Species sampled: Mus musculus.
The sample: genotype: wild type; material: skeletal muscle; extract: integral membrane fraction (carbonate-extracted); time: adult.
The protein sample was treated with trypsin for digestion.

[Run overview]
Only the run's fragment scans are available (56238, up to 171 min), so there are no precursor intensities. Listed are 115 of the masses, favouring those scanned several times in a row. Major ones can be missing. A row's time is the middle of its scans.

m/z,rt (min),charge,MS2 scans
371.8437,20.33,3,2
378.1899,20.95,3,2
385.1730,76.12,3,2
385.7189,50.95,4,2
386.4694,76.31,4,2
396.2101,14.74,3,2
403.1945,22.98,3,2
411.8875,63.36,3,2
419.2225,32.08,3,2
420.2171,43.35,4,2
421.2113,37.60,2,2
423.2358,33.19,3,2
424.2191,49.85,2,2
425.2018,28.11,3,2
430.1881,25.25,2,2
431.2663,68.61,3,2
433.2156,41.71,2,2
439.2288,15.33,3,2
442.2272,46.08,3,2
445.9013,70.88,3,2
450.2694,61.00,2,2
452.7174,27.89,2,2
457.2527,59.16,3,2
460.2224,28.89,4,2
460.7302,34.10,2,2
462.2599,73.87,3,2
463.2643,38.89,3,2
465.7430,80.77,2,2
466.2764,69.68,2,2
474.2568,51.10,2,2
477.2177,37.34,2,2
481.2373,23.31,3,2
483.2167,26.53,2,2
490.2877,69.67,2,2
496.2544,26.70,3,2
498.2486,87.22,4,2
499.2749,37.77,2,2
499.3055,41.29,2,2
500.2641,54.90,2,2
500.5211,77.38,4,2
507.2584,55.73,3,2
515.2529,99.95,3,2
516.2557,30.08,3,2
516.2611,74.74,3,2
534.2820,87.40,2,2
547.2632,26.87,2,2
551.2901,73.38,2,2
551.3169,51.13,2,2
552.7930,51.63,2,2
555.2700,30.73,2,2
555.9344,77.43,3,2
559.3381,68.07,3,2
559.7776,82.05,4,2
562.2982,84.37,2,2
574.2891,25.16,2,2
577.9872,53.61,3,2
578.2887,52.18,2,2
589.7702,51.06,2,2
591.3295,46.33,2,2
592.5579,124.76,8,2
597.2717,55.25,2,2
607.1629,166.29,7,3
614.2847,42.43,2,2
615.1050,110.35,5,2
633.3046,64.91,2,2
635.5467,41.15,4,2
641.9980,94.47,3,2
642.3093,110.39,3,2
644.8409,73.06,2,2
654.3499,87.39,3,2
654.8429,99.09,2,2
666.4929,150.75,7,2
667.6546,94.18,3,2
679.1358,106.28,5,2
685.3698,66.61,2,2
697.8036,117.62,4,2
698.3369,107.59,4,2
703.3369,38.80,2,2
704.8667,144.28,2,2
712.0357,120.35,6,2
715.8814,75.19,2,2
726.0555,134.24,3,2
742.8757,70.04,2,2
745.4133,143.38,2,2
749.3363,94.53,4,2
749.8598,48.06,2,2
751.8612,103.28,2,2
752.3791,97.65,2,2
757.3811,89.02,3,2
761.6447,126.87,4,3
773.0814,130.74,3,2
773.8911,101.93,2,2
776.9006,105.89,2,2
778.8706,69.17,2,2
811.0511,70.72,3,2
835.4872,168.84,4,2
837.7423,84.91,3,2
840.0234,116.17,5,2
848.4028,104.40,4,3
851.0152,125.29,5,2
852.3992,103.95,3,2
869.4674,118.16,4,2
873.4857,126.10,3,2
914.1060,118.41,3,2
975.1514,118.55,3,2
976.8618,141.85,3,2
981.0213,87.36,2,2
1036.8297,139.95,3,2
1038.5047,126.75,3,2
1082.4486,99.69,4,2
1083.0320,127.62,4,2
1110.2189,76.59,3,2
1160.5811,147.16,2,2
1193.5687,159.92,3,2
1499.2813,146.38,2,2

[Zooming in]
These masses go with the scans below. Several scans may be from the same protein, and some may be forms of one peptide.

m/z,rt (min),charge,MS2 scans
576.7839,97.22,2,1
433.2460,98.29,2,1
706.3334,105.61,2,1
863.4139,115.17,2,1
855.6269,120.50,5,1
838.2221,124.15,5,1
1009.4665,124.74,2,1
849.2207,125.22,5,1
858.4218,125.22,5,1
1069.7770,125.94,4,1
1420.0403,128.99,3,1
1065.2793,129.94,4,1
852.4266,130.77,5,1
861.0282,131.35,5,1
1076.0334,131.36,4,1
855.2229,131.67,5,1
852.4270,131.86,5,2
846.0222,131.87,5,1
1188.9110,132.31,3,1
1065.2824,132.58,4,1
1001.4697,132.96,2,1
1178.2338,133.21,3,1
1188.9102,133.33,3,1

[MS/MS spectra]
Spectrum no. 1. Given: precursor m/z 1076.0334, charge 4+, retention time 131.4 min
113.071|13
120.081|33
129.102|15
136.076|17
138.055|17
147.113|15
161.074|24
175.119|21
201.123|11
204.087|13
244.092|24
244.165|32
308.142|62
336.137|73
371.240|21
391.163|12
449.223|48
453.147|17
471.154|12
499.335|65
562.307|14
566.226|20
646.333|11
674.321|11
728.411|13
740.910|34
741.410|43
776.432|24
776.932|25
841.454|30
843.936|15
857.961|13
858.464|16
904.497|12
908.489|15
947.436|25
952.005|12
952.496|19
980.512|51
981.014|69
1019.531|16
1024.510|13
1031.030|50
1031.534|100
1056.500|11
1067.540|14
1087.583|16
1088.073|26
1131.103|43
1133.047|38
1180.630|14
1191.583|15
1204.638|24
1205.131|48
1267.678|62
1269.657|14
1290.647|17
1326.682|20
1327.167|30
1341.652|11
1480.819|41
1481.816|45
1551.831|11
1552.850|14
Explained peaks:
ion	m/z
y1 +R	175.119
y3 +PV	371.240
y4 +K	499.335
y6 +ND	728.411
y13	1480.819
y13++	740.910
y14 +A	1551.831
y14++	776.432
y15++ +Y	857.961
y16++ +T	908.489
y17++ +S	952.005
y18++ +G	980.512
y19++ +T	1031.030
y20++ +I	1087.583
y21++ +S	1131.103
y22++ +F	1204.638
b2 +[Carbamidomethyl]-MF	336.137
b3 +I	449.223
b4 +I	562.307
b7 +DKV	904.497
b8 +D	1019.531
b10 +GD	1191.583
b11 +V	1290.647
b16++	947.436
a1	161.074
a2	308.142
int(SL)	201.123
int(NE)	244.092
int(NEF)	391.163
Imm-F	120.081
Imm-Y	136.076
y13++ 13C	741.410
y14++ 13C	776.932
y15++ 13C	858.464
y18++ 13C	981.014
y19++ 13C	1031.534
y22++ 13C	1205.131
y13 13C	1481.816
Assignment: [Carbamidomethyl]-MFIIDKVDGDVC[Carbamidomethyl]SLNEFSITGSTYAPEGEVLKNDKPVR
Assignment confidence: low, 50%
Other candidates: M[Carbamidomethyl]FIIDKVDGDVC[Carbamidomethyl]SLNEFSITGSTYAPEGEVLKNDKPVR [very low, 25%]
Source protein: Sarcoplasmic/endoplasmic reticulum calcium ATPase 1 (Atp2a1, Q8R429), if the peptide is right

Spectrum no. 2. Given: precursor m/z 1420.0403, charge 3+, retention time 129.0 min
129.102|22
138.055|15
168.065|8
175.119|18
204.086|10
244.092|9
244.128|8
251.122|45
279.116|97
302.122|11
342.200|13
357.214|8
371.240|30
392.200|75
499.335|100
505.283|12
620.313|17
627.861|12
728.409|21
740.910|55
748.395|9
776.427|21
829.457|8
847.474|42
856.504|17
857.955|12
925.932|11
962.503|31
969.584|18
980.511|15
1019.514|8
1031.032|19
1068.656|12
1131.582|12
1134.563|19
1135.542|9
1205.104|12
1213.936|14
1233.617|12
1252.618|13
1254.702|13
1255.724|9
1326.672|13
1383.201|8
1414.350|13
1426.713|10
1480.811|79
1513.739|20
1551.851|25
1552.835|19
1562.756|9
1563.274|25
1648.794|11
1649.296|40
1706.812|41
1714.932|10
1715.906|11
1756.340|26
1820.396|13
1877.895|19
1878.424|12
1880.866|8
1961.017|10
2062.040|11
Explained peaks:
ion	m/z
y1 +R	175.119
y3 +PV	371.240
y4 +K	499.335
y6 +ND	728.409
y7 +K	856.504
y8 +L	969.584
y9 +V	1068.656
y11 +GE	1254.702
y11++	627.861
y13 +PE	1480.811
y13++	740.910
y14 +A	1551.851
y14++	776.427
y15++ +Y	857.955
y18++ +GST	980.511
y19++ +T	1031.032
y30++	1648.794
b2 +MF	279.116
b3 +I	392.200
b4 +I	505.283
b5 +D	620.313
b7 +KV	847.474
b8 +D	962.503
b9 +G	1019.514
b10 +D	1134.563
b11 +V	1233.617
b16++	925.932
b7-H2O	829.457
a2	251.122
precursor-NH3+++	1414.350
int(NE)	244.092
int(DK)	244.128
int(IID)	342.200
int(IDK)	357.214
y30++ 13C	1649.296
Assignment: MFIIDKVDGDVC[Propionamide]SLNEFSITGSTYAPEGEVLKNDKPVR
Assignment confidence: medium, 70%
Other candidates: none close
Source protein: Sarcoplasmic/endoplasmic reticulum calcium ATPase 1 (Atp2a1, Q8R429), if the peptide is right

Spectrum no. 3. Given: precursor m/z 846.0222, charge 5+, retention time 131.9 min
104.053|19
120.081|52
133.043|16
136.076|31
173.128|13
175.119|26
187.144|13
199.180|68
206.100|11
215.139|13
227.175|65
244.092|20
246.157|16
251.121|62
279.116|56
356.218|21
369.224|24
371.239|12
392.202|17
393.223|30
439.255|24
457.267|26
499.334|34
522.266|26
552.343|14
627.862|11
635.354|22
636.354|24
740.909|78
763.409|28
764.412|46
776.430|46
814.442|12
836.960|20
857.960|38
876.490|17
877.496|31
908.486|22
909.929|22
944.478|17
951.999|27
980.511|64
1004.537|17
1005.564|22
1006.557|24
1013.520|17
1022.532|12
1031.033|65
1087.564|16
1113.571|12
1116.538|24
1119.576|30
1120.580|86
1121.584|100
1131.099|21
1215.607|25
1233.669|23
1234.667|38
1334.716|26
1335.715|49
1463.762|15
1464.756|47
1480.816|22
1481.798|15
Explained peaks:
ion	m/z
y1 +R	175.119
y3 +PV	371.239
y4 +K	499.334
y11++	627.862
y13 +PE	1480.816
y13++	740.909
y14++ +A	776.430
y15++ +Y	857.960
y16++ +T	908.486
y17++ +S	951.999
y18++ +G	980.511
y19++ +T	1031.033
y20++ +I	1087.564
y21++ +S	1131.099
b2 +MF	279.116
b3 +I	392.202
b10	1116.538
b11 +V	1215.607
b16++	909.929
a2	251.121
int(IT-CO)	187.144
int(II-CO)	199.180
int(IT)	215.139
int(II)	227.175
int(NE)	244.092
Imm-M	104.053
Imm-F	120.081
Imm-C(cam)	133.043
Imm-Y	136.076
Assignment: MFIID[Dehydrated]KVDGDVC[Carbamidomethyl]SLNEFSITGSTYAPEGEVLKNDKPVR
Assignment confidence: very low, 35%
Other candidates: MFIIDKVD[Dehydrated]GDVC[Carbamidomethyl]SLNEFSITGSTYAPEGEVLKNDKPVR [very low, 35%]; MFIIDKVDGD[Dehydrated]VC[Carbamidomethyl]SLNEFSITGSTYAPEGEVLKNDKPVR [very low, 10%]
Source protein: Sarcoplasmic/endoplasmic reticulum calcium ATPase 1 (Atp2a1, Q8R429)

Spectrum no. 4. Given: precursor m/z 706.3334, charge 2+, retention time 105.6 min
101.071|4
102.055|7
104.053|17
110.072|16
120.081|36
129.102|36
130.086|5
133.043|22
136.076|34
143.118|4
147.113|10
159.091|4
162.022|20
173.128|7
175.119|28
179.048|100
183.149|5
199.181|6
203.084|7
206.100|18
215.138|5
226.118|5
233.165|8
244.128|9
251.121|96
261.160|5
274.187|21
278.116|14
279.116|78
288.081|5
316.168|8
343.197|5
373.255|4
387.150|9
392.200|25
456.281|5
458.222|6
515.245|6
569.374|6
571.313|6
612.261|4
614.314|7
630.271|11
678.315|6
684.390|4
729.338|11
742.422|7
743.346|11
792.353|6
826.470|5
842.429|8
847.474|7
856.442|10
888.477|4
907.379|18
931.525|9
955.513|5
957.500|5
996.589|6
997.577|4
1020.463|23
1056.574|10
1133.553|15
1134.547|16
Explained peaks:
ion	m/z
y1 +C[Carbamidomethyl]	179.048
y2 +V	278.116
y7	792.353
y8 +D	907.379
y9 +I	1020.463
y10 +I	1133.553
b2 +MF	279.116
b3 +I	392.200
b7	847.474
b10 +DGD	1134.547
a2	251.121
int(FI-CO)	233.165
int(DK)	244.128
int(FI)	261.160
int(DGD)	288.081
int(DKV)	343.197
int(VDGD)	387.150
int(IDKV)	456.281
int(DKVD)	458.222
Imm-M	104.053
Imm-F	120.081
Imm-C(cam)	133.043
Assignment: MFIIDKVDGDVC[Carbamidomethyl]
Assignment confidence: high, 99%
Other candidates: none close
Source protein: Sarcoplasmic/endoplasmic reticulum calcium ATPase 1 (Atp2a1, Q8R429)

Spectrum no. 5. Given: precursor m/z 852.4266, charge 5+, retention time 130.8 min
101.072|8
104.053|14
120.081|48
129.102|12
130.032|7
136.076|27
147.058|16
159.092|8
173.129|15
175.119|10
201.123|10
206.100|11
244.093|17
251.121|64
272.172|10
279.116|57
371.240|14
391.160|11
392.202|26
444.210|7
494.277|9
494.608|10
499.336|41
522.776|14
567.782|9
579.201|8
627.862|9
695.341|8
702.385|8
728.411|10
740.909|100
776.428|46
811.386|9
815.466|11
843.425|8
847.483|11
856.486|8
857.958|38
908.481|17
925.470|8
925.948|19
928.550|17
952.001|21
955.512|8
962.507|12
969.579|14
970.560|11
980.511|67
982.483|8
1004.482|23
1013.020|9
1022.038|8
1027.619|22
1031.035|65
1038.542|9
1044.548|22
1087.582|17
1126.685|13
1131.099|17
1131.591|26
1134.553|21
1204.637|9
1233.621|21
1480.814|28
Compared with scan 4, this peptide measures about 2846.44 Da heavier. Shared peaks include that scan's b2, b3, b7 and b10.
Explained peaks:
ion	m/z
y1 +R	175.119
y3 +PV	371.240
y4 +K	499.336
y6 +ND	728.411
y8 +LK	969.579
y11++ +GEV	627.862
y13 +PE	1480.814
y13++	740.909
y13+++	494.277
y14++ +A	776.428
y15++ +Y	857.958
y16++ +T	908.481
y17++ +S	952.001
y18++ +G	980.511
y19++ +T	1031.035
y20++ +I	1087.582
y21++ +S	1131.099
y22++ +F	1204.637
b2 +MF	279.116
b3 +I	392.202
b7	847.483
b8 +D	962.507
b10 +GD	1134.553
b10++	567.782
b11 +V	1233.621
b16++	925.948
y19-H2O++	1022.038
b12-H2O++	695.341
a2	251.121
int(SL-CO)	173.129
int(SL)	201.123
int(NE)	244.093
int(NEF)	391.160
int(SLNE)	444.210
Imm-M	104.053
Imm-F	120.081
Imm-Y	136.076
y13+++ 13C	494.608
y21++ 13C	1131.591
Assignment: MFIIDKVDGDVC[Propionamide]SLNEFSITGSTYAPEGEVLKNDKPVR
Assignment confidence: medium, 70%
Other candidates: none close
Source protein: Sarcoplasmic/endoplasmic reticulum calcium ATPase 1 (Atp2a1, Q8R429), if the peptide is right

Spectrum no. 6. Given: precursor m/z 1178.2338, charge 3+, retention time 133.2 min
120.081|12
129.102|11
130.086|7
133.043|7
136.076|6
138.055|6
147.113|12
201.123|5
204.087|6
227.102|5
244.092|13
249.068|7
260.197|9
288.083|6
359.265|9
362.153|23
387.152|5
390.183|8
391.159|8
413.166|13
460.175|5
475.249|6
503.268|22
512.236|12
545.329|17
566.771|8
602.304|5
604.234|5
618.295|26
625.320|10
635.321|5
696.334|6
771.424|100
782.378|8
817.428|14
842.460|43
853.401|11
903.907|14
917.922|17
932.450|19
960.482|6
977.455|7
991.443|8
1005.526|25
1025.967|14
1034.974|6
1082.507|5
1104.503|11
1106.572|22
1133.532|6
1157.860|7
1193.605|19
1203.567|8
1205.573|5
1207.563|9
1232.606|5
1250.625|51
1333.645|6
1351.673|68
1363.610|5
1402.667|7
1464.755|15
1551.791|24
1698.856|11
Explained peaks: none
Assignment: not identified

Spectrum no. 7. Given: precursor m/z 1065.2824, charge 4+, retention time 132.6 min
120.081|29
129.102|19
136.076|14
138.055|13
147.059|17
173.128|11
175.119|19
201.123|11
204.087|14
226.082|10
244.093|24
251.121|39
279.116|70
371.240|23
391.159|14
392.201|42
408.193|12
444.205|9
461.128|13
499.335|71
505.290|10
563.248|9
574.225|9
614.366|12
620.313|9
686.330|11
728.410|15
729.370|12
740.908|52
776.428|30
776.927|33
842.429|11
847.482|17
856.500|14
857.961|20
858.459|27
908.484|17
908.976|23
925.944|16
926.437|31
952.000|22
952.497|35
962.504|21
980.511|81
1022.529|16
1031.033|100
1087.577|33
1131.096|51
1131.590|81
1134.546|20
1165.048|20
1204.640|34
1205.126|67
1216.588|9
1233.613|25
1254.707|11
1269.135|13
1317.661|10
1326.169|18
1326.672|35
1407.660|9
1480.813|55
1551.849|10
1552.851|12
Compared with scan 4, this peptide measures about 2846.45 Da heavier. Recurring here: that scan's b2, b3, b7 and b10.
Explained peaks:
ion	m/z
y1 +R	175.119
y3 +PV	371.240
y4 +K	499.335
y5 +D	614.366
y6 +N	728.410
y7 +K	856.500
y11	1254.707
y13 +PE	1480.813
y13++	740.908
y14 +A	1551.849
y14++	776.428
y15++ +Y	857.961
y16++ +T	908.484
y17++ +S	952.000
y18++ +G	980.511
y19++ +T	1031.033
y20++ +I	1087.577
y21++ +S	1131.096
y22++ +F	1204.640
y23++ +E	1269.135
y24++ +N	1326.169
b2 +MF	279.116
b3 +I	392.201
b4 +I	505.290
b5 +D	620.313
b7 +KV	847.482
b8 +D	962.504
b10 +GD	1134.546
b11 +V	1233.613
b12 +C[Propionamide]	1407.660
b16++	925.944
y19-NH3++	1022.529
y24-NH3++	1317.661
b11-NH3	1216.588
a2	251.121
int(SL-CO)	173.128
int(SL)	201.123
int(NE-H2O)	226.082
int(NE)	244.093
int(NEF)	391.159
Imm-F	120.081
Imm-Y	136.076
y14++ 13C	776.927
y15++ 13C	858.459
y17++ 13C	952.497
y21++ 13C	1131.590
y24++ 13C	1326.672
y14 13C	1552.851
Assignment: MFIIDKVDGDVC[Propionamide]SLNEFSITGSTYAPEGEVLKNDKPVR
Assignment confidence: fairly high, 90%
Other candidates: none close
Source protein: Sarcoplasmic/endoplasmic reticulum calcium ATPase 1 (Atp2a1, Q8R429)

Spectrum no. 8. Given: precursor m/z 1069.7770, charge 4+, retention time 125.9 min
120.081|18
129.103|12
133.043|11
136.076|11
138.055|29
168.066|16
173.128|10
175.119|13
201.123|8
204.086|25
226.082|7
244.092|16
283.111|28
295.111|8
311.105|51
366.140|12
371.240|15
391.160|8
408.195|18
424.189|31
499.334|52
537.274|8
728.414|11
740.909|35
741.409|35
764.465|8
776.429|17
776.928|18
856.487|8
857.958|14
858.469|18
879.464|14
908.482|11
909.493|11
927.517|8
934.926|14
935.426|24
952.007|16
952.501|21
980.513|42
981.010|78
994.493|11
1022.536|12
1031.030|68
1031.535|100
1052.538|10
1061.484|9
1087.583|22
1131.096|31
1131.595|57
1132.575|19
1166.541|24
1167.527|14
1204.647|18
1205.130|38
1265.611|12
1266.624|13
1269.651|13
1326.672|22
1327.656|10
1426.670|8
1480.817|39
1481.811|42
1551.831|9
Compared with scan 7, this peptide measures about 17.98 Da heavier. The peaks in common include scan 7's y15++, y16++, y17++, y18++, y19++, y20++, y21++ and y22++. Shifted by that mass, divided by the ion's charge: scan 7's b16++ to 934.926.
Explained peaks:
ion	m/z
y1 +R	175.119
y3 +PV	371.240
y4 +K	499.334
y6 +ND	728.414
y7 +K	856.487
y13	1480.817
y13++	740.909
y14 +A	1551.831
y14++	776.429
y15++ +Y	857.958
y16++ +T	908.482
y17++ +S	952.007
y18++ +G	980.513
y19++ +T	1031.030
y20++ +I	1087.583
y21++ +S	1131.096
y22++ +F	1204.647
b2 +M[Dioxidation]F	311.105
b3 +I	424.189
b4 +I	537.274
b7 +DKV	879.464
b8 +D	994.493
b10 +GD	1166.541
b11 +V	1265.611
b16++	934.926
y19-NH3++	1022.536
a2	283.111
int(SL-CO)	173.128
int(SL)	201.123
int(NE-H2O)	226.082
int(NE)	244.092
int(NEF)	391.160
Imm-F	120.081
Imm-C(cam)	133.043
Imm-Y	136.076
y13++ 13C	741.409
y14++ 13C	776.928
b16++ 13C	935.426
y17++ 13C	952.501
y18++ 13C	981.010
y19++ 13C	1031.535
y21++ 13C	1131.595
b11 13C	1266.624
y13 13C	1481.811
Assignment: M[Dioxidation]FIIDKVDGDVC[Carbamidomethyl]SLNEFSITGSTYAPEGEVLKNDKPVR
Assignment confidence: fairly high, 85%
Other candidates: none close
Source protein: Sarcoplasmic/endoplasmic reticulum calcium ATPase 1 (Atp2a1, Q8R429)

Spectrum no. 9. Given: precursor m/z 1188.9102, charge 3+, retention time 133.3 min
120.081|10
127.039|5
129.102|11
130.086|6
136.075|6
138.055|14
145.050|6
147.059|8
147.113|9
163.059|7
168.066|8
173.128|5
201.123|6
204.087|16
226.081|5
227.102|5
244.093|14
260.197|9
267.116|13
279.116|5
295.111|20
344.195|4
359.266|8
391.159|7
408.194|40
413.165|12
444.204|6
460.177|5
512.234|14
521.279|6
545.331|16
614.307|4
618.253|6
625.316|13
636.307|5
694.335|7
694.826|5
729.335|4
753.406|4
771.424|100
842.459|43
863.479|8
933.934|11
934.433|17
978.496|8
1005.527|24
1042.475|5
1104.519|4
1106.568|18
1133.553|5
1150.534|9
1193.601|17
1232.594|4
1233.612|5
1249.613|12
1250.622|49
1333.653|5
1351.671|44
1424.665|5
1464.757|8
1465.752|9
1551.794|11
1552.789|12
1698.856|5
Explained peaks:
ion	m/z
y1 +K	147.113
y2 +L	260.197
y3 +V	359.266
y5 +GE	545.331
y7 +PE	771.424
y8 +A	842.459
y9 +Y	1005.527
y10 +T	1106.568
y11 +S	1193.601
y12 +G	1250.622
y13 +T	1351.671
y14 +I	1464.757
y15 +S	1551.794
y16 +F	1698.856
b2 +M[Oxidation]F	295.111
b3 +I	408.194
b4 +I	521.279
b5 +D	636.307
b7 +KV	863.479
b8 +D	978.496
b10 +GD	1150.534
b11 +V	1249.613
b11++	625.316
b16++	933.934
y1-H2O	129.102
y1-NH3	130.086
y7-H2O	753.406
y12-NH3	1233.612
y13-H2O	1333.653
b3-CH4SO	344.195
b11-NH3	1232.594
b18-NH3++	1042.475
a2	267.116
int(SL-CO)	173.128
int(SL)	201.123
int(NE-H2O)	226.081
int(PE)	227.102
int(NE)	244.093
int(NEF)	391.159
int(PEGE)	413.165
int(PEGEV)	512.234
Imm-F	120.081
Imm-Y	136.075
b16++ 13C	934.433
y14 13C	1465.752
y15 13C	1552.789
Assignment: M[Oxidation]FIIDKVDGDVC[Propionamide]SLNEFSITGSTYAPEGEVLK
Assignment confidence: medium, 70%
Other candidates: none close
Source protein: Sarcoplasmic/endoplasmic reticulum calcium ATPase 1 (Atp2a1, Q8R429), if the peptide is right

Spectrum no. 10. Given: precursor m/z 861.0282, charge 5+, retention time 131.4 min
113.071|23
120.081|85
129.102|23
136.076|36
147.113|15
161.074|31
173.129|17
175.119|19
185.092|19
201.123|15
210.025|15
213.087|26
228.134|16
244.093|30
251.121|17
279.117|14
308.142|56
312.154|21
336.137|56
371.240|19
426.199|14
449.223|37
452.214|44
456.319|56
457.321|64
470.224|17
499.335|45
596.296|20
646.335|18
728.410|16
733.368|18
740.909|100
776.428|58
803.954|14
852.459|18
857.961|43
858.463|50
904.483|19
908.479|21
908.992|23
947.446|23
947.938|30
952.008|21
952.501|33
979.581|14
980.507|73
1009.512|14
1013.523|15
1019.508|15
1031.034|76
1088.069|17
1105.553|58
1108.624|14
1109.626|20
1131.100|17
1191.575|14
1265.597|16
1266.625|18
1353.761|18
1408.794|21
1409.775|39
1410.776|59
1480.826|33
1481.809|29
Explained peaks:
ion	m/z
y1 +R	175.119
y3 +PV	371.240
y4 +K	499.335
y6 +ND	728.410
y13	1480.826
y13++	740.909
y14++ +A	776.428
y15++ +Y	857.961
y16++ +T	908.479
y17++ +S	952.008
y18++ +G	980.507
y19++ +T	1031.034
y21++ +SI	1131.100
b2 +[Carbamidomethyl]-MF	336.137
b3 +I	449.223
b7	904.483
b8 +D	1019.508
b10 +GD	1191.575
b10++	596.296
b16++	947.446
a1	161.074
a2	308.142
int(SL-CO)	173.129
int(SL)	201.123
int(LN)	228.134
int(NE)	244.093
Imm-F	120.081
Imm-Y	136.076
y15++ 13C	858.463
Assignment: [Carbamidomethyl]-MFIIDKVDGDVC[Carbamidomethyl]SLNEFSITGSTYAPEGEVLKNDKPVR
Assignment confidence: very low, 30%
Other candidates: M[Carbamidomethyl]FIIDKVDGDVC[Carbamidomethyl]SLNEFSITGSTYAPEGEVLKNDKPVR [very low, 10%]
Source protein: Sarcoplasmic/endoplasmic reticulum calcium ATPase 1 (Atp2a1, Q8R429), if the peptide is right

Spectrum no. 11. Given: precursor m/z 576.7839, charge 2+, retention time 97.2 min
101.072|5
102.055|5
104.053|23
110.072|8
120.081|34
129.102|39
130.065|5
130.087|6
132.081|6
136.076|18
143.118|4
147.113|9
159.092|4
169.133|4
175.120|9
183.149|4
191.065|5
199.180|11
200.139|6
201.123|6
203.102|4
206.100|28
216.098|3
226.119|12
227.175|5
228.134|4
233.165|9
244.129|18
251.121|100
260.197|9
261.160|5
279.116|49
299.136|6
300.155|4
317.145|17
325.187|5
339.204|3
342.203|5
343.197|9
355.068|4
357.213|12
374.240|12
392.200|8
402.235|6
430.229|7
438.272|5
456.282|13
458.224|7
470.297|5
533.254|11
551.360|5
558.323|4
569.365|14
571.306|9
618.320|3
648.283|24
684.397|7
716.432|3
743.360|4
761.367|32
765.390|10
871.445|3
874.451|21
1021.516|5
Relative to scan 4, this peptide measures about 259.10 Da lighter. Recurring here: that scan's b2 and b3. Shifted by that mass: scan 4's y7 to 533.254 (y5 here), y8 to 648.283 (y6 here), y9 to 761.367 (y7 here), y10 to 874.451 (y8 here).
Explained peaks:
ion	m/z
y2 +GD	191.065
y5 +KVD	533.254
y6 +D	648.283
y7 +I	761.367
y8 +I	874.451
y9 +F	1021.516
b2 +MF	279.116
b3 +I	392.200
y7-H2O	743.360
a2	251.121
int(II-CO)	199.180
int(II)	227.175
int(FI-CO)	233.165
int(DK)	244.129
int(FI)	261.160
int(IID)	342.203
int(DKV)	343.197
int(IDK)	357.213
int(IDKV)	456.282
int(DKVD)	458.224
int(IIDK)	470.297
Imm-M	104.053
Imm-F	120.081
Assignment: MFIIDKVDGD
Assignment confidence: high, 99%
Other candidates: none close
Source protein: Sarcoplasmic/endoplasmic reticulum calcium ATPase 1 (Atp2a1, Q8R429)

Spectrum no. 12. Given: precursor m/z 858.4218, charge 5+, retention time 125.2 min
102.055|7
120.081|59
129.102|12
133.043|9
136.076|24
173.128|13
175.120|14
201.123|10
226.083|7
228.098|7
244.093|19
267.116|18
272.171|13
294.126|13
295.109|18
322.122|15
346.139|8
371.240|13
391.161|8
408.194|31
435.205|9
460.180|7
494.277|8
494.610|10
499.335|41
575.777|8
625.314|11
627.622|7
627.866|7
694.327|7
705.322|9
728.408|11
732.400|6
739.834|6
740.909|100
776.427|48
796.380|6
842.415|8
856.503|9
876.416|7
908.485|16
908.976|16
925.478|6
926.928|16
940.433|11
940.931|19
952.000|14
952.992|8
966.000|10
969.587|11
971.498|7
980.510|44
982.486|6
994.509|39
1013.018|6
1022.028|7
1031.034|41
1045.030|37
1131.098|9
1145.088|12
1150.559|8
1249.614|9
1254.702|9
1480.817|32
Explained peaks: none
Assignment: unidentified

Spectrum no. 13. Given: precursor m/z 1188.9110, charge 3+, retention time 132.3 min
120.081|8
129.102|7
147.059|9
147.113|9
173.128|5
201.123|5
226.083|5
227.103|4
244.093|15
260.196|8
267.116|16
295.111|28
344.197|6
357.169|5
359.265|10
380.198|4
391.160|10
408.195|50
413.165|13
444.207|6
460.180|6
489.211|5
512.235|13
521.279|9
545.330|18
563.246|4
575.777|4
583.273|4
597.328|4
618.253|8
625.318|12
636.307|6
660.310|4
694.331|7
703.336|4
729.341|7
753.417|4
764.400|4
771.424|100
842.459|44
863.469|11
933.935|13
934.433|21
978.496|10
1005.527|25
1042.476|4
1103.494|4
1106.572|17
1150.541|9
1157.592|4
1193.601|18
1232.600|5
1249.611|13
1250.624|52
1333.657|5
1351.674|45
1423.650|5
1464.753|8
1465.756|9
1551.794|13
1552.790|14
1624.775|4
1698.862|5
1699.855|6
Explained peaks:
ion	m/z
y1 +K	147.113
y2 +L	260.196
y3 +V	359.265
y5 +GE	545.330
y7 +PE	771.424
y8 +A	842.459
y9 +Y	1005.527
y10 +T	1106.572
y11 +S	1193.601
y12 +G	1250.624
y13 +T	1351.674
y14 +I	1464.753
y15 +S	1551.794
y16 +F	1698.862
b2 +M[Oxidation]F	295.111
b3 +I	408.195
b4 +I	521.279
b5 +D	636.307
b6 +K	764.400
b7 +V	863.469
b8 +D	978.496
b10 +GD	1150.541
b10++	575.777
b11 +V	1249.611
b12 +C[Propionamide]	1423.650
b16++	933.935
y1-H2O	129.102
y7-H2O	753.417
y13-H2O	1333.657
b3-CH4SO	344.197
b18-NH3++	1042.476
a2	267.116
a3	380.198
int(SL-CO)	173.128
int(SL)	201.123
int(NE-H2O)	226.083
int(PE)	227.103
int(NE)	244.093
int(NEF)	391.160
int(PEGE)	413.165
int(SLNE)	444.207
int(C[Propionamide]SLN)	489.211
int(PEGEV)	512.235
int(PEGEVL)	625.318
Imm-F	120.081
b16++ 13C	934.433
y14 13C	1465.756
y15 13C	1552.790
y16 13C	1699.855
Assignment: M[Oxidation]FIIDKVDGDVC[Propionamide]SLNEFSITGSTYAPEGEVLK
Assignment confidence: fairly high, 90%
Other candidates: none close
Source protein: Sarcoplasmic/endoplasmic reticulum calcium ATPase 1 (Atp2a1, Q8R429)

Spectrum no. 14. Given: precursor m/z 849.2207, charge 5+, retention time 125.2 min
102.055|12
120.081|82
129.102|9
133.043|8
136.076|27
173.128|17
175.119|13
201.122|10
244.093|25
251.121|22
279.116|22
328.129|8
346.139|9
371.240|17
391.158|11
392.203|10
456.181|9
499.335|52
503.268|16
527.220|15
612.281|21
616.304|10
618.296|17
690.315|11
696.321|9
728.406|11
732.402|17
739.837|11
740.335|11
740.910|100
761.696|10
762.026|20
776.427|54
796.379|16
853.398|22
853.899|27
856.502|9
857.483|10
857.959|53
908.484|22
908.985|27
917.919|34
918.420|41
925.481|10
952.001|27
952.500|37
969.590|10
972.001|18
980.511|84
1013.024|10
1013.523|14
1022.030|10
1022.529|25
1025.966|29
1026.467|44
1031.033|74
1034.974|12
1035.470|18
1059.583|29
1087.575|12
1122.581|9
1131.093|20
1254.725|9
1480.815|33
Compared with scan 7, this peptide measures about 16.03 Da lighter. Shared peaks include scan 7's y14++, y15++, y16++, y17++, y18++, y19++, y20++ and y21++. Shifted by that mass, divided by the ion's charge: that scan's b16++ to 917.919.
Explained peaks:
ion	m/z
y1 +R	175.119
y3 +PV	371.240
y4 +K	499.335
y6 +ND	728.406
y7 +K	856.502
y8 +L	969.590
y11 +GEV	1254.725
y13 +PE	1480.815
y13++	740.910
y14++ +A	776.427
y15++ +Y	857.959
y16++ +T	908.484
y17++ +S	952.001
y18++ +G	980.511
y19++ +T	1031.033
y20++ +I	1087.575
y21++ +S	1131.093
b5	618.296
b11++	616.304
b12++ +C[Carbamidomethyl]	696.321
b13++ +S	739.837
b14++ +L	796.379
b15++ +N	853.398
b16++ +E	917.919
b18++ +FS	1034.974
y13-NH3++	732.402
y18-NH3++	972.001
y19-H2O++	1022.030
y19-NH3++	1022.529
y21-NH3++	1122.581
b4-H2O	503.268
b18-H2O++	1025.966
b18-NH3++	1026.467
int(SL-CO)	173.128
int(SL)	201.122
int(NE)	244.093
Imm-E	102.055
Imm-F	120.081
Imm-C(cam)	133.043
Imm-Y	136.076
b13++ 13C	740.335
b15++ 13C	853.899
y16++ 13C	908.985
b16++ 13C	918.420
y17++ 13C	952.500
b18++ 13C	1035.470
Assignment: M[Oxidation]FIID[Dehydrated]KVDGDVC[Carbamidomethyl]SLNEFSITGSTYAPEGEVLKNDKPVR
Assignment confidence: low, 50%
Other candidates: M[Oxidation]FIIDKVD[Dehydrated]GDVC[Carbamidomethyl]SLNEFSITGSTYAPEGEVLKNDKPVR [very low, 10%]; M[Oxidation]FIIDKVDGD[Dehydrated]VC[Carbamidomethyl]SLNEFSITGSTYAPEGEVLKNDKPVR [very low, 10%]
Source protein: Sarcoplasmic/endoplasmic reticulum calcium ATPase 1 (Atp2a1, Q8R429), if the peptide is right

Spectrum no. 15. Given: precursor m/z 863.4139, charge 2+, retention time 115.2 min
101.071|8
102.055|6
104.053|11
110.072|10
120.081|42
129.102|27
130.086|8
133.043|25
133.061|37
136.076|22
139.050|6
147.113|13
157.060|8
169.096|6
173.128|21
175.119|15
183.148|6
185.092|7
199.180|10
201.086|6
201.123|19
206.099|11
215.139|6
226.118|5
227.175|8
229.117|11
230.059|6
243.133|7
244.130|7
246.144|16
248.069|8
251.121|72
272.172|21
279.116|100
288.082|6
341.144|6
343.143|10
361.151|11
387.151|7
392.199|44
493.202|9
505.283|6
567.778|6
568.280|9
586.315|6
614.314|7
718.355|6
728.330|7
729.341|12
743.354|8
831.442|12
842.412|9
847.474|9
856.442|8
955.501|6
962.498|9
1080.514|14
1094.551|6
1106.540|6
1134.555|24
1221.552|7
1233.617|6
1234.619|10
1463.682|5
Relative to scan 4, this peptide measures about 314.16 Da heavier. The peaks in common include that scan's b2, b3, b7 and b10. Shifted by that mass: that scan's y1 to 493.202 (y4 here).
Explained peaks:
ion	m/z
y1 +N	133.061
y2 +L	246.144
y4 +C[Carbamidomethyl]S	493.202
b2 +MF	279.116
b3 +I	392.199
b4 +I	505.283
b7 +DKV	847.474
b8 +D	962.498
b10 +GD	1134.555
b10++	567.778
b11 +V	1233.617
y2-NH3	229.117
a2	251.121
int(SL-CO)	173.128
int(II-CO)	199.180
int(SL)	201.123
int(II)	227.175
int(C[Carbamidomethyl]S-H2O)	230.059
int(DK)	244.130
int(C[Carbamidomethyl]S)	248.069
int(DGD)	288.082
int(C[Carbamidomethyl]SL-H2O)	343.143
int(C[Carbamidomethyl]SL)	361.151
int(VDGD)	387.151
Imm-M	104.053
Imm-F	120.081
Imm-C(cam)	133.043
Assignment: MFIIDKVDGDVC[Carbamidomethyl]SLN
Assignment confidence: high, 99%
Other candidates: none close
Source protein: Sarcoplasmic/endoplasmic reticulum calcium ATPase 1 (Atp2a1, Q8R429)

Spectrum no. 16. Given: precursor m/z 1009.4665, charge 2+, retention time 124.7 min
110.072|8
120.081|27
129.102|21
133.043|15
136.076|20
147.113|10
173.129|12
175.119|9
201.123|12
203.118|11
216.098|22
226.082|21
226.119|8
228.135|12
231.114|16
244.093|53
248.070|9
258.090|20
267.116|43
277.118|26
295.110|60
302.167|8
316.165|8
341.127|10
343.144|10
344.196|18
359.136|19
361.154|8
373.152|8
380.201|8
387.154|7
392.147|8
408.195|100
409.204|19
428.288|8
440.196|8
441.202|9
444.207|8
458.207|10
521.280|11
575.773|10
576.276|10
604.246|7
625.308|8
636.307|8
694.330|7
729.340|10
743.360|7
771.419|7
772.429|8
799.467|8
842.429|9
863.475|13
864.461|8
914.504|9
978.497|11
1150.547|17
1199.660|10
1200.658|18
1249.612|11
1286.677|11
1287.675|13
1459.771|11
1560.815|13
Compared with scan 13, the neutral mass is about 1546.79 Da lighter. Recurring here: scan 13's b3, b4, b5, b7, b8, b10, b10++ and b11.
Explained peaks:
ion	m/z
b2 +M[Oxidation]F	295.110
b3 +I	408.195
b4 +I	521.280
b5 +D	636.307
b7 +KV	863.475
b8 +D	978.497
b10 +GD	1150.547
b10++	575.773
b11 +V	1249.612
b11++	625.308
y2-H2O	277.118
y3-NH3	392.147
b2-CH4SO	231.114
b3-CH4SO	344.196
b7-CH4SO	799.467
b8-CH4SO	914.504
a2	267.116
a3	380.201
int(C[Carbamidomethyl]SL-H2O)	343.144
int(C[Carbamidomethyl]SL)	361.154
int(SLNE)	444.207
Imm-F	120.081
Imm-C(cam)	133.043
b10++ 13C	576.276
Assignment: M[Oxidation]FIIDKVDGDVC[Carbamidomethyl]SLNEF
Assignment confidence: high, 99%
Other candidates: none close
Source protein: Sarcoplasmic/endoplasmic reticulum calcium ATPase 1 (Atp2a1, Q8R429)

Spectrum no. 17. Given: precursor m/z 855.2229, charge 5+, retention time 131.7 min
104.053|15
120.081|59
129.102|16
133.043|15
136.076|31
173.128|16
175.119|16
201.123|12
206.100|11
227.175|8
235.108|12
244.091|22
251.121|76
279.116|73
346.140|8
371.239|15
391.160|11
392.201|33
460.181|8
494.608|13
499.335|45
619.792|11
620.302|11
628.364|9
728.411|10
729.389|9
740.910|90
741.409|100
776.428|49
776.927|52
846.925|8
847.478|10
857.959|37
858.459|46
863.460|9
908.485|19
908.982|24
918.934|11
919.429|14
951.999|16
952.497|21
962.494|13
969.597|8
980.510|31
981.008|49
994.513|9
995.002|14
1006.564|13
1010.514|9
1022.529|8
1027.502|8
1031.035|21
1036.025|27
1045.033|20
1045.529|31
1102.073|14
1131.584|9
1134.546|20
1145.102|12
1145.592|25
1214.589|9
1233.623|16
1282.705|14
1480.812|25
Against scan 8, this peptide measures about 4.00 Da lighter. Recurring here: that scan's y13, y13++, y14++, y15++, y16++, y17++, y18++ and y19++.
Explained peaks:
ion	m/z
y1 +R	175.119
y3 +PV	371.239
y4 +K	499.335
y6 +ND	728.411
y8 +LK	969.597
y13	1480.812
y13++	740.910
y14++ +A	776.428
y15++ +Y	857.959
y16++ +T	908.485
y17++ +S	951.999
y18++ +G	980.510
y19++ +T	1031.035
y21++ +S[Formyl]I	1145.102
b2 +MF	279.116
b3 +I	392.201
b7	847.478
b8 +D	962.494
b10 +GD	1134.546
b11 +V	1233.623
b16++	918.934
y19-NH3++	1022.529
a2	251.121
int(SL-CO)	173.128
int(SL)	201.123
int(II)	227.175
int(YA)	235.108
int(NE)	244.091
int(NEF)	391.160
Imm-M	104.053
Imm-F	120.081
Imm-C(cam)	133.043
Imm-Y	136.076
y13++ 13C	741.409
y14++ 13C	776.927
y15++ 13C	858.459
y16++ 13C	908.982
b16++ 13C	919.429
y17++ 13C	952.497
y18++ 13C	981.008
Assignment: MFIIDKVDGDVC[Carbamidomethyl]SLNEFS[Formyl]ITGSTYAPEGEVLKNDKPVR
Assignment confidence: low, 50%
Other candidates: MFIIDKVDGDVC[Carbamidomethyl]SLNEFSIT[Formyl]GSTYAPEGEVLKNDKPVR [very low, 30%]; MFIIDKVDGDVC[Carbamidomethyl]S[Formyl]LNEFSITGSTYAPEGEVLKNDKPVR [very low, 5%]
Source protein: Sarcoplasmic/endoplasmic reticulum calcium ATPase 1 (Atp2a1, Q8R429)

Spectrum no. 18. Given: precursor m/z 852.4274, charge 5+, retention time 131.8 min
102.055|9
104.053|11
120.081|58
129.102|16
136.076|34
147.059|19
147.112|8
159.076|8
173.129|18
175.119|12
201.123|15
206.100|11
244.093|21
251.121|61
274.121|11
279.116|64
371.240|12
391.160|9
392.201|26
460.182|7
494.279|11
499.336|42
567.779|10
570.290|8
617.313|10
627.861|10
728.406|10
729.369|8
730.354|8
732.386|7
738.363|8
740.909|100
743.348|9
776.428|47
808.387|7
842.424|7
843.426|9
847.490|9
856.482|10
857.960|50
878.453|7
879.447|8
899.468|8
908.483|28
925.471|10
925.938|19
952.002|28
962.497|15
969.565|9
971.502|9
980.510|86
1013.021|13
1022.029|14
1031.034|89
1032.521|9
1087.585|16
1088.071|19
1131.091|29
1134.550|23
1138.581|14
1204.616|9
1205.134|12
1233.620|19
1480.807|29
Same neutral mass as scan 7, in a different charge state. Shared peaks include scan 7's y15++, y16++, y17++, y18++, y19++, y20++, y21++ and y22++.
Explained peaks:
ion	m/z
y1 +R	175.119
y3 +PV	371.240
y4 +K	499.336
y6 +ND	728.406
y11++	627.861
y13 +PE	1480.807
y13++	740.909
y13+++	494.279
y14++ +A	776.428
y15++ +Y	857.960
y16++ +T	908.483
y17++ +S	952.002
y18++ +G	980.510
y19++ +T	1031.034
y20++ +I	1087.585
y21++ +S	1131.091
y22++ +F	1204.616
b2 +MF	279.116
b3 +I	392.201
b8	962.497
b10 +GD	1134.550
b10++	567.779
b11 +V	1233.620
b11++	617.313
b16++	925.938
y18-H2O++	971.502
y19-H2O++	1022.029
a2	251.121
int(TG)	159.076
int(SL-CO)	173.129
int(SL)	201.123
int(NE)	244.093
int(VC[Propionamide])	274.121
int(NEF)	391.160
Imm-E	102.055
Imm-M	104.053
Imm-F	120.081
Imm-Y	136.076
Assignment: MFIIDKVDGDVC[Propionamide]SLNEFSITGSTYAPEGEVLKNDKPVR
Assignment confidence: medium, 70%
Other candidates: none close
Source protein: Sarcoplasmic/endoplasmic reticulum calcium ATPase 1 (Atp2a1, Q8R429), if the peptide is right

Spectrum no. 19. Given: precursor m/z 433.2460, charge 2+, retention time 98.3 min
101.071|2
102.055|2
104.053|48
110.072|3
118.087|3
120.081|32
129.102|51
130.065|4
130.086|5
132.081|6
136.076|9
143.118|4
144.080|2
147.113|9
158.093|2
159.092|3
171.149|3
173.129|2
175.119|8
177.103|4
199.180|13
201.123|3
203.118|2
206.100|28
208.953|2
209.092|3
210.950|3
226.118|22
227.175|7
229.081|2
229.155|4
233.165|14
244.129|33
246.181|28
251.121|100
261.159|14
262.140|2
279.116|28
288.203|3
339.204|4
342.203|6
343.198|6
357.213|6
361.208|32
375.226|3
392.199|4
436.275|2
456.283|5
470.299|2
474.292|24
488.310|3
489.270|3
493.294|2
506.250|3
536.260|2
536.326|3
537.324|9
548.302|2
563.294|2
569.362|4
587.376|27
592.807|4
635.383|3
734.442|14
Explained peaks:
ion	m/z
y1 +V	118.087
y2 +K	246.181
y3 +D	361.208
y4 +I	474.292
y5 +I	587.376
y6 +F	734.442
b2 +MF	279.116
b3 +I	392.199
y2-NH3	229.155
y3-H2O	343.198
y4-H2O	456.283
y5-H2O	569.362
a2	251.121
int(II-CO)	199.180
int(II)	227.175
int(FI-CO)	233.165
int(DK)	244.129
int(FI)	261.159
int(IID)	342.203
int(IDK)	357.213
int(IIDK)	470.299
int(FIID)	489.270
Imm-M	104.053
Imm-F	120.081
Assignment: MFIIDKV
Assignment confidence: low, 50%
Other candidates: MFILDKV [low, 50%]
Source protein: Sarcoplasmic/endoplasmic reticulum calcium ATPase 1 (Atp2a1, Q8R429) (or a close relative)

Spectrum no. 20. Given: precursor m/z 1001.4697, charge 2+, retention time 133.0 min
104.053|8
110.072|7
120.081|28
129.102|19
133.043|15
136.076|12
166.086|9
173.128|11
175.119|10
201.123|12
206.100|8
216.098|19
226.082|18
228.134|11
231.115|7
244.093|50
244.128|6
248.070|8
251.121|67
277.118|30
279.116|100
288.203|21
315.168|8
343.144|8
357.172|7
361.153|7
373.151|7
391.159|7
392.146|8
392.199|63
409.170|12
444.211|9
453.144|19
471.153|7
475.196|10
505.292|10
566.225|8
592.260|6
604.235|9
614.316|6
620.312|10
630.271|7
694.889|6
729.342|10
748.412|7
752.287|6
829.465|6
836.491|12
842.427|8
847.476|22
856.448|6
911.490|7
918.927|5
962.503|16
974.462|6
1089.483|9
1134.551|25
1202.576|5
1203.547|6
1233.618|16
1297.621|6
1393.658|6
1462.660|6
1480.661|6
Against scan 16, the neutral mass is about 15.99 Da lighter. Shifted by that mass: scan 16's b2 to 279.116, b3 to 392.199, b4 to 505.292, b5 to 620.312, b7 to 847.476.
Explained peaks:
ion	m/z
y1 +F	166.086
y3 +NE	409.170
b2 +MF	279.116
b3 +I	392.199
b4 +I	505.292
b5 +D	620.312
b6 +K	748.412
b7 +V	847.476
b8 +D	962.503
b10 +GD	1134.551
b11 +V	1233.618
b12 +C[Carbamidomethyl]	1393.658
b16++	918.927
y2-H2O	277.118
y3-H2O	391.159
y3-NH3	392.146
y5-NH3	592.260
y6-NH3	752.287
b7-H2O	829.465
b13-H2O	1462.660
a2	251.121
int(SL-CO)	173.128
int(SL)	201.123
int(NE-CO)	216.098
int(NE-H2O)	226.082
int(LN)	228.134
int(NE)	244.093
int(DK)	244.128
int(C[Carbamidomethyl]S)	248.070
int(SLN)	315.168
int(C[Carbamidomethyl]SL-H2O)	343.144
int(C[Carbamidomethyl]SL)	361.153
int(SLNE)	444.211
int(C[Carbamidomethyl]SLN)	475.196
Imm-M	104.053
Imm-F	120.081
Imm-C(cam)	133.043
Assignment: MFIIDKVDGDVC[Carbamidomethyl]SLNEF
Assignment confidence: high, 99%
Other candidates: none close
Source protein: Sarcoplasmic/endoplasmic reticulum calcium ATPase 1 (Atp2a1, Q8R429)

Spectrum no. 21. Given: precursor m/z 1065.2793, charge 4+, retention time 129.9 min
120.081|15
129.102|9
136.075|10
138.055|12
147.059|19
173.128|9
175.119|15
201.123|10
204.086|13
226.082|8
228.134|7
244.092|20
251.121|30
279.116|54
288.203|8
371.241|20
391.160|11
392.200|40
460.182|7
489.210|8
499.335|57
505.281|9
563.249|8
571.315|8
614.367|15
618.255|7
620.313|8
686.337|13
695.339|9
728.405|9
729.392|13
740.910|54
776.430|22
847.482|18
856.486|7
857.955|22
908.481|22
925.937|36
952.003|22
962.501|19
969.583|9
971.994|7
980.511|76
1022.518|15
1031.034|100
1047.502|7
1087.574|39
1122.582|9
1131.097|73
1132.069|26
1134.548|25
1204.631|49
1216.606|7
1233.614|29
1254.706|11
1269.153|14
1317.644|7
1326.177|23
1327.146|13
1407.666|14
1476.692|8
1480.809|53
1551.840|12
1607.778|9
Same precursor as scan 7, but 3 min earlier. Shared peaks include scan 7's y17++, y18++, y19++, y20++, y21++, y22++, y23++ and y24++.
Explained peaks:
ion	m/z
y1 +R	175.119
y3 +PV	371.241
y4 +K	499.335
y5 +D	614.367
y6 +N	728.405
y8 +LK	969.583
y11 +GEV	1254.706
y13 +PE	1480.809
y13++	740.910
y14 +A	1551.840
y14++	776.430
y15++ +Y	857.955
y16++ +T	908.481
y17++ +S	952.003
y18++ +G	980.511
y19++ +T	1031.034
y20++ +I	1087.574
y21++ +S	1131.097
y22++ +F	1204.631
y23++ +E	1269.153
y24++ +N	1326.177
b2 +MF	279.116
b3 +I	392.200
b4 +I	505.281
b5 +D	620.313
b7 +KV	847.482
b8 +D	962.501
b10 +GD	1134.548
b11 +V	1233.614
b12 +C[Propionamide]	1407.666
b14 +SL	1607.778
b16++ +NE	925.937
y18-NH3++	971.994
y19-NH3++	1022.518
y21-NH3++	1122.582
y24-NH3++	1317.644
b11-NH3	1216.606
b12-H2O++	695.339
b13-H2O	1476.692
a2	251.121
int(SL-CO)	173.128
int(SL)	201.123
int(NE-H2O)	226.082
int(LN)	228.134
int(NE)	244.092
int(NEF)	391.160
int(C[Propionamide]SLN)	489.210
Imm-F	120.081
Imm-Y	136.075
Assignment: MFIIDKVDGDVC[Propionamide]SLNEFSITGSTYAPEGEVLKNDKPVR
Assignment confidence: fairly high, 90%
Other candidates: none close
Source protein: Sarcoplasmic/endoplasmic reticulum calcium ATPase 1 (Atp2a1, Q8R429)

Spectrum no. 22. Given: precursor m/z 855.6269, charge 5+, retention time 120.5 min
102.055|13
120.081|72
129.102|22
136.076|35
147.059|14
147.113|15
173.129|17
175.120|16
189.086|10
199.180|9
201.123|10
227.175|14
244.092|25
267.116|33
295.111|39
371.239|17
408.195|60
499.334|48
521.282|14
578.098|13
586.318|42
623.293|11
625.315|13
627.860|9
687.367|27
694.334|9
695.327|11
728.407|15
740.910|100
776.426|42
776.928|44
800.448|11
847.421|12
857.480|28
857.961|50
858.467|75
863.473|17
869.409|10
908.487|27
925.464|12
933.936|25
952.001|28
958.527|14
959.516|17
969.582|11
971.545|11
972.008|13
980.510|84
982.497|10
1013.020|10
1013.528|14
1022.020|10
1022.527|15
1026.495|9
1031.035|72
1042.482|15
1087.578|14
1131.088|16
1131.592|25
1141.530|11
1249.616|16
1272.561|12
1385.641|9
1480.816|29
Against scan 7, this peptide measures about 16.00 Da heavier. The peaks in common include that scan's y14++, y15++, y16++, y17++, y18++, y19++, y20++ and y21++. Moved by the same mass: scan 7's b2 to 295.111, b3 to 408.195, b4 to 521.282, b7 to 863.473, b11 to 1249.616.
Explained peaks:
ion	m/z
y1 +R	175.120
y3 +PV	371.239
y4 +K	499.334
y6 +ND	728.407
y8 +LK	969.582
y11++ +GEV	627.860
y13 +PE	1480.816
y13++	740.910
y14++ +A	776.426
y15++ +Y	857.961
y16++ +T	908.487
y17++ +S	952.001
y18++ +G	980.510
y19++ +T	1031.035
y20++ +I	1087.578
y21++ +S	1131.088
b2 +M[Oxidation]F	295.111
b3 +I	408.195
b4 +I	521.282
b7 +DKV	863.473
b11	1249.616
b11++	625.315
b15++	869.409
b16++ +E	933.936
y18-NH3++	972.008
y19-H2O++	1022.020
y19-NH3++	1022.527
b18-NH3++	1042.482
a2	267.116
int(SL-CO)	173.129
int(ST)	189.086
int(II-CO)	199.180
int(SL)	201.123
int(II)	227.175
int(NE)	244.092
Imm-E	102.055
Imm-F	120.081
Imm-Y	136.076
y14++ 13C	776.928
y15++ 13C	858.467
y21++ 13C	1131.592
Assignment: M[Oxidation]FIIDKVDGDVC[Propionamide]SLNEFSITGSTYAPEGEVLKNDKPVR
Assignment confidence: medium, 70%
Other candidates: none close
Source protein: Sarcoplasmic/endoplasmic reticulum calcium ATPase 1 (Atp2a1, Q8R429), if the peptide is right

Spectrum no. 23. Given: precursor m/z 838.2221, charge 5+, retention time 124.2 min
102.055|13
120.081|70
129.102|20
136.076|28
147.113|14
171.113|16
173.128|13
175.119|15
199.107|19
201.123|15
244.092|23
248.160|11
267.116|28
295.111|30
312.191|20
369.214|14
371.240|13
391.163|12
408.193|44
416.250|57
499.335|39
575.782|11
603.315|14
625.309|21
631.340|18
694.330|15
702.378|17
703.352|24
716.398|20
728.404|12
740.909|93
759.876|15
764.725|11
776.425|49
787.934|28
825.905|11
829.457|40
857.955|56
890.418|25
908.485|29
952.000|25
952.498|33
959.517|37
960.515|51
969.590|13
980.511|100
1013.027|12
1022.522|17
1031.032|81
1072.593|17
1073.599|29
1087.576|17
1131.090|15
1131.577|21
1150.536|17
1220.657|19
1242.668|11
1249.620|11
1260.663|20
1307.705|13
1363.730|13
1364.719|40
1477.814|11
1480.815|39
Against scan 21, this peptide measures about 71.01 Da lighter. Shared peaks include scan 21's y14++, y15++, y16++, y17++, y18++, y19++, y20++ and y21++. Moved by the same mass, divided by the ion's charge: that scan's b16++ to 890.418.
Explained peaks:
ion	m/z
y1 +R	175.119
y3 +PV	371.240
y4 +K	499.335
y6 +ND	728.404
y8 +LK	969.590
y13	1480.815
y13++	740.909
y14++ +A	776.425
y15++ +Y	857.955
y16++ +T	908.485
y17++ +S	952.000
y18++ +G	980.511
y19++ +T	1031.032
y20++ +I	1087.576
y21++ +S	1131.090
b16++	890.418
y19-NH3++	1022.522
b7-H2O	829.457
b14-H2O++	759.876
int(SL-CO)	173.128
int(SL)	201.123
int(NE)	244.092
int(NEF)	391.163
Imm-E	102.055
Imm-F	120.081
Imm-Y	136.076
y17++ 13C	952.498
Assignment: MFIIDKVDGDVCSLNEFSITGSTYAPEGEVLKNDKPVR
Assignment confidence: fairly high, 90%
Other candidates: none close
Source protein: Sarcoplasmic/endoplasmic reticulum calcium ATPase 1 (Atp2a1, Q8R429)

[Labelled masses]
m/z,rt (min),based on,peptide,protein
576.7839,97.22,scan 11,MFIIDKVDGD,Atp2a1
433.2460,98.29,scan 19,MFIIDKV (I or L uncertain),Atp2a1 (or a close relative)
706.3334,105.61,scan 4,MFIIDKVDGDVC[Carbamidomethyl],Atp2a1
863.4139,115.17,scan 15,MFIIDKVDGDVC[Carbamidomethyl]SLN,Atp2a1
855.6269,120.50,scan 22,M[Oxidation]FIIDKVDGDVC[Propionamide]SLNEFSITGSTYAPEGEVLKNDKPVR (uncertain),"Atp2a1, if the peptide is right"
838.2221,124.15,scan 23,MFIIDKVDGDVCSLNEFSITGSTYAPEGEVLKNDKPVR,Atp2a1
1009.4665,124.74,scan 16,M[Oxidation]FIIDKVDGDVC[Carbamidomethyl]SLNEF,Atp2a1
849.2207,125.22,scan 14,M[Oxidation]FIID[Dehydrated]KVDGDVC[Carbamidomethyl]SLNEFSITGSTYAPEGEVLKNDKPVR (uncertain),"Atp2a1, if the peptide is right"
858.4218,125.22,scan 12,unlabelled,-
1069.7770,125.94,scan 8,M[Dioxidation]FIIDKVDGDVC[Carbamidomethyl]SLNEFSITGSTYAPEGEVLKNDKPVR,Atp2a1
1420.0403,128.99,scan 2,MFIIDKVDGDVC[Propionamide]SLNEFSITGSTYAPEGEVLKNDKPVR (uncertain),"Atp2a1, if the peptide is right"
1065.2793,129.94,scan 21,MFIIDKVDGDVC[Propionamide]SLNEFSITGSTYAPEGEVLKNDKPVR,Atp2a1
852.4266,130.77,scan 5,MFIIDKVDGDVC[Propionamide]SLNEFSITGSTYAPEGEVLKNDKPVR (uncertain),"Atp2a1, if the peptide is right"
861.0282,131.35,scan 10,[Carbamidomethyl]-MFIIDKVDGDVC[Carbamidomethyl]SLNEFSITGSTYAPEGEVLKNDKPVR (only a guess),"Atp2a1, if the peptide is right"
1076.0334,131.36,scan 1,[Carbamidomethyl]-MFIIDKVDGDVC[Carbamidomethyl]SLNEFSITGSTYAPEGEVLKNDKPVR (only a guess),"Atp2a1, if the peptide is right"
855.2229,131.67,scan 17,MFIIDKVDGDVC[Carbamidomethyl]SLNEFS[Formyl]ITGSTYAPEGEVLKNDKPVR (site uncertain),Atp2a1
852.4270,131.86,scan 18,MFIIDKVDGDVC[Propionamide]SLNEFSITGSTYAPEGEVLKNDKPVR (uncertain),"Atp2a1, if the peptide is right"
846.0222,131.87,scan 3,MFIID[Dehydrated]KVDGDVC[Carbamidomethyl]SLNEFSITGSTYAPEGEVLKNDKPVR (site uncertain),Atp2a1
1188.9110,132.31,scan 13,M[Oxidation]FIIDKVDGDVC[Propionamide]SLNEFSITGSTYAPEGEVLK,Atp2a1
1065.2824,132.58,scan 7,MFIIDKVDGDVC[Propionamide]SLNEFSITGSTYAPEGEVLKNDKPVR,Atp2a1
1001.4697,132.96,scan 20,MFIIDKVDGDVC[Carbamidomethyl]SLNEF,Atp2a1
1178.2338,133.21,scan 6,unlabelled,-
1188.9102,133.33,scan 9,M[Oxidation]FIIDKVDGDVC[Propionamide]SLNEFSITGSTYAPEGEVLK (uncertain),"Atp2a1, if the peptide is right"

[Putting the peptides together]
- Scans 3, 4, 7, 8, 11, 13, 15, 16, 17, 19, 20, 21 and 23: 7 peptides of Sarcoplasmic/endoplasmic reticulum calcium ATPase 1 (Atp2a1, Q8R429). These scans cover residues 366-403 of its 994 residues. 1 of the peptides could also come from a close relative. Scans 1, 2, 5, 9, 10, 14, 18 and 22 may belong here too.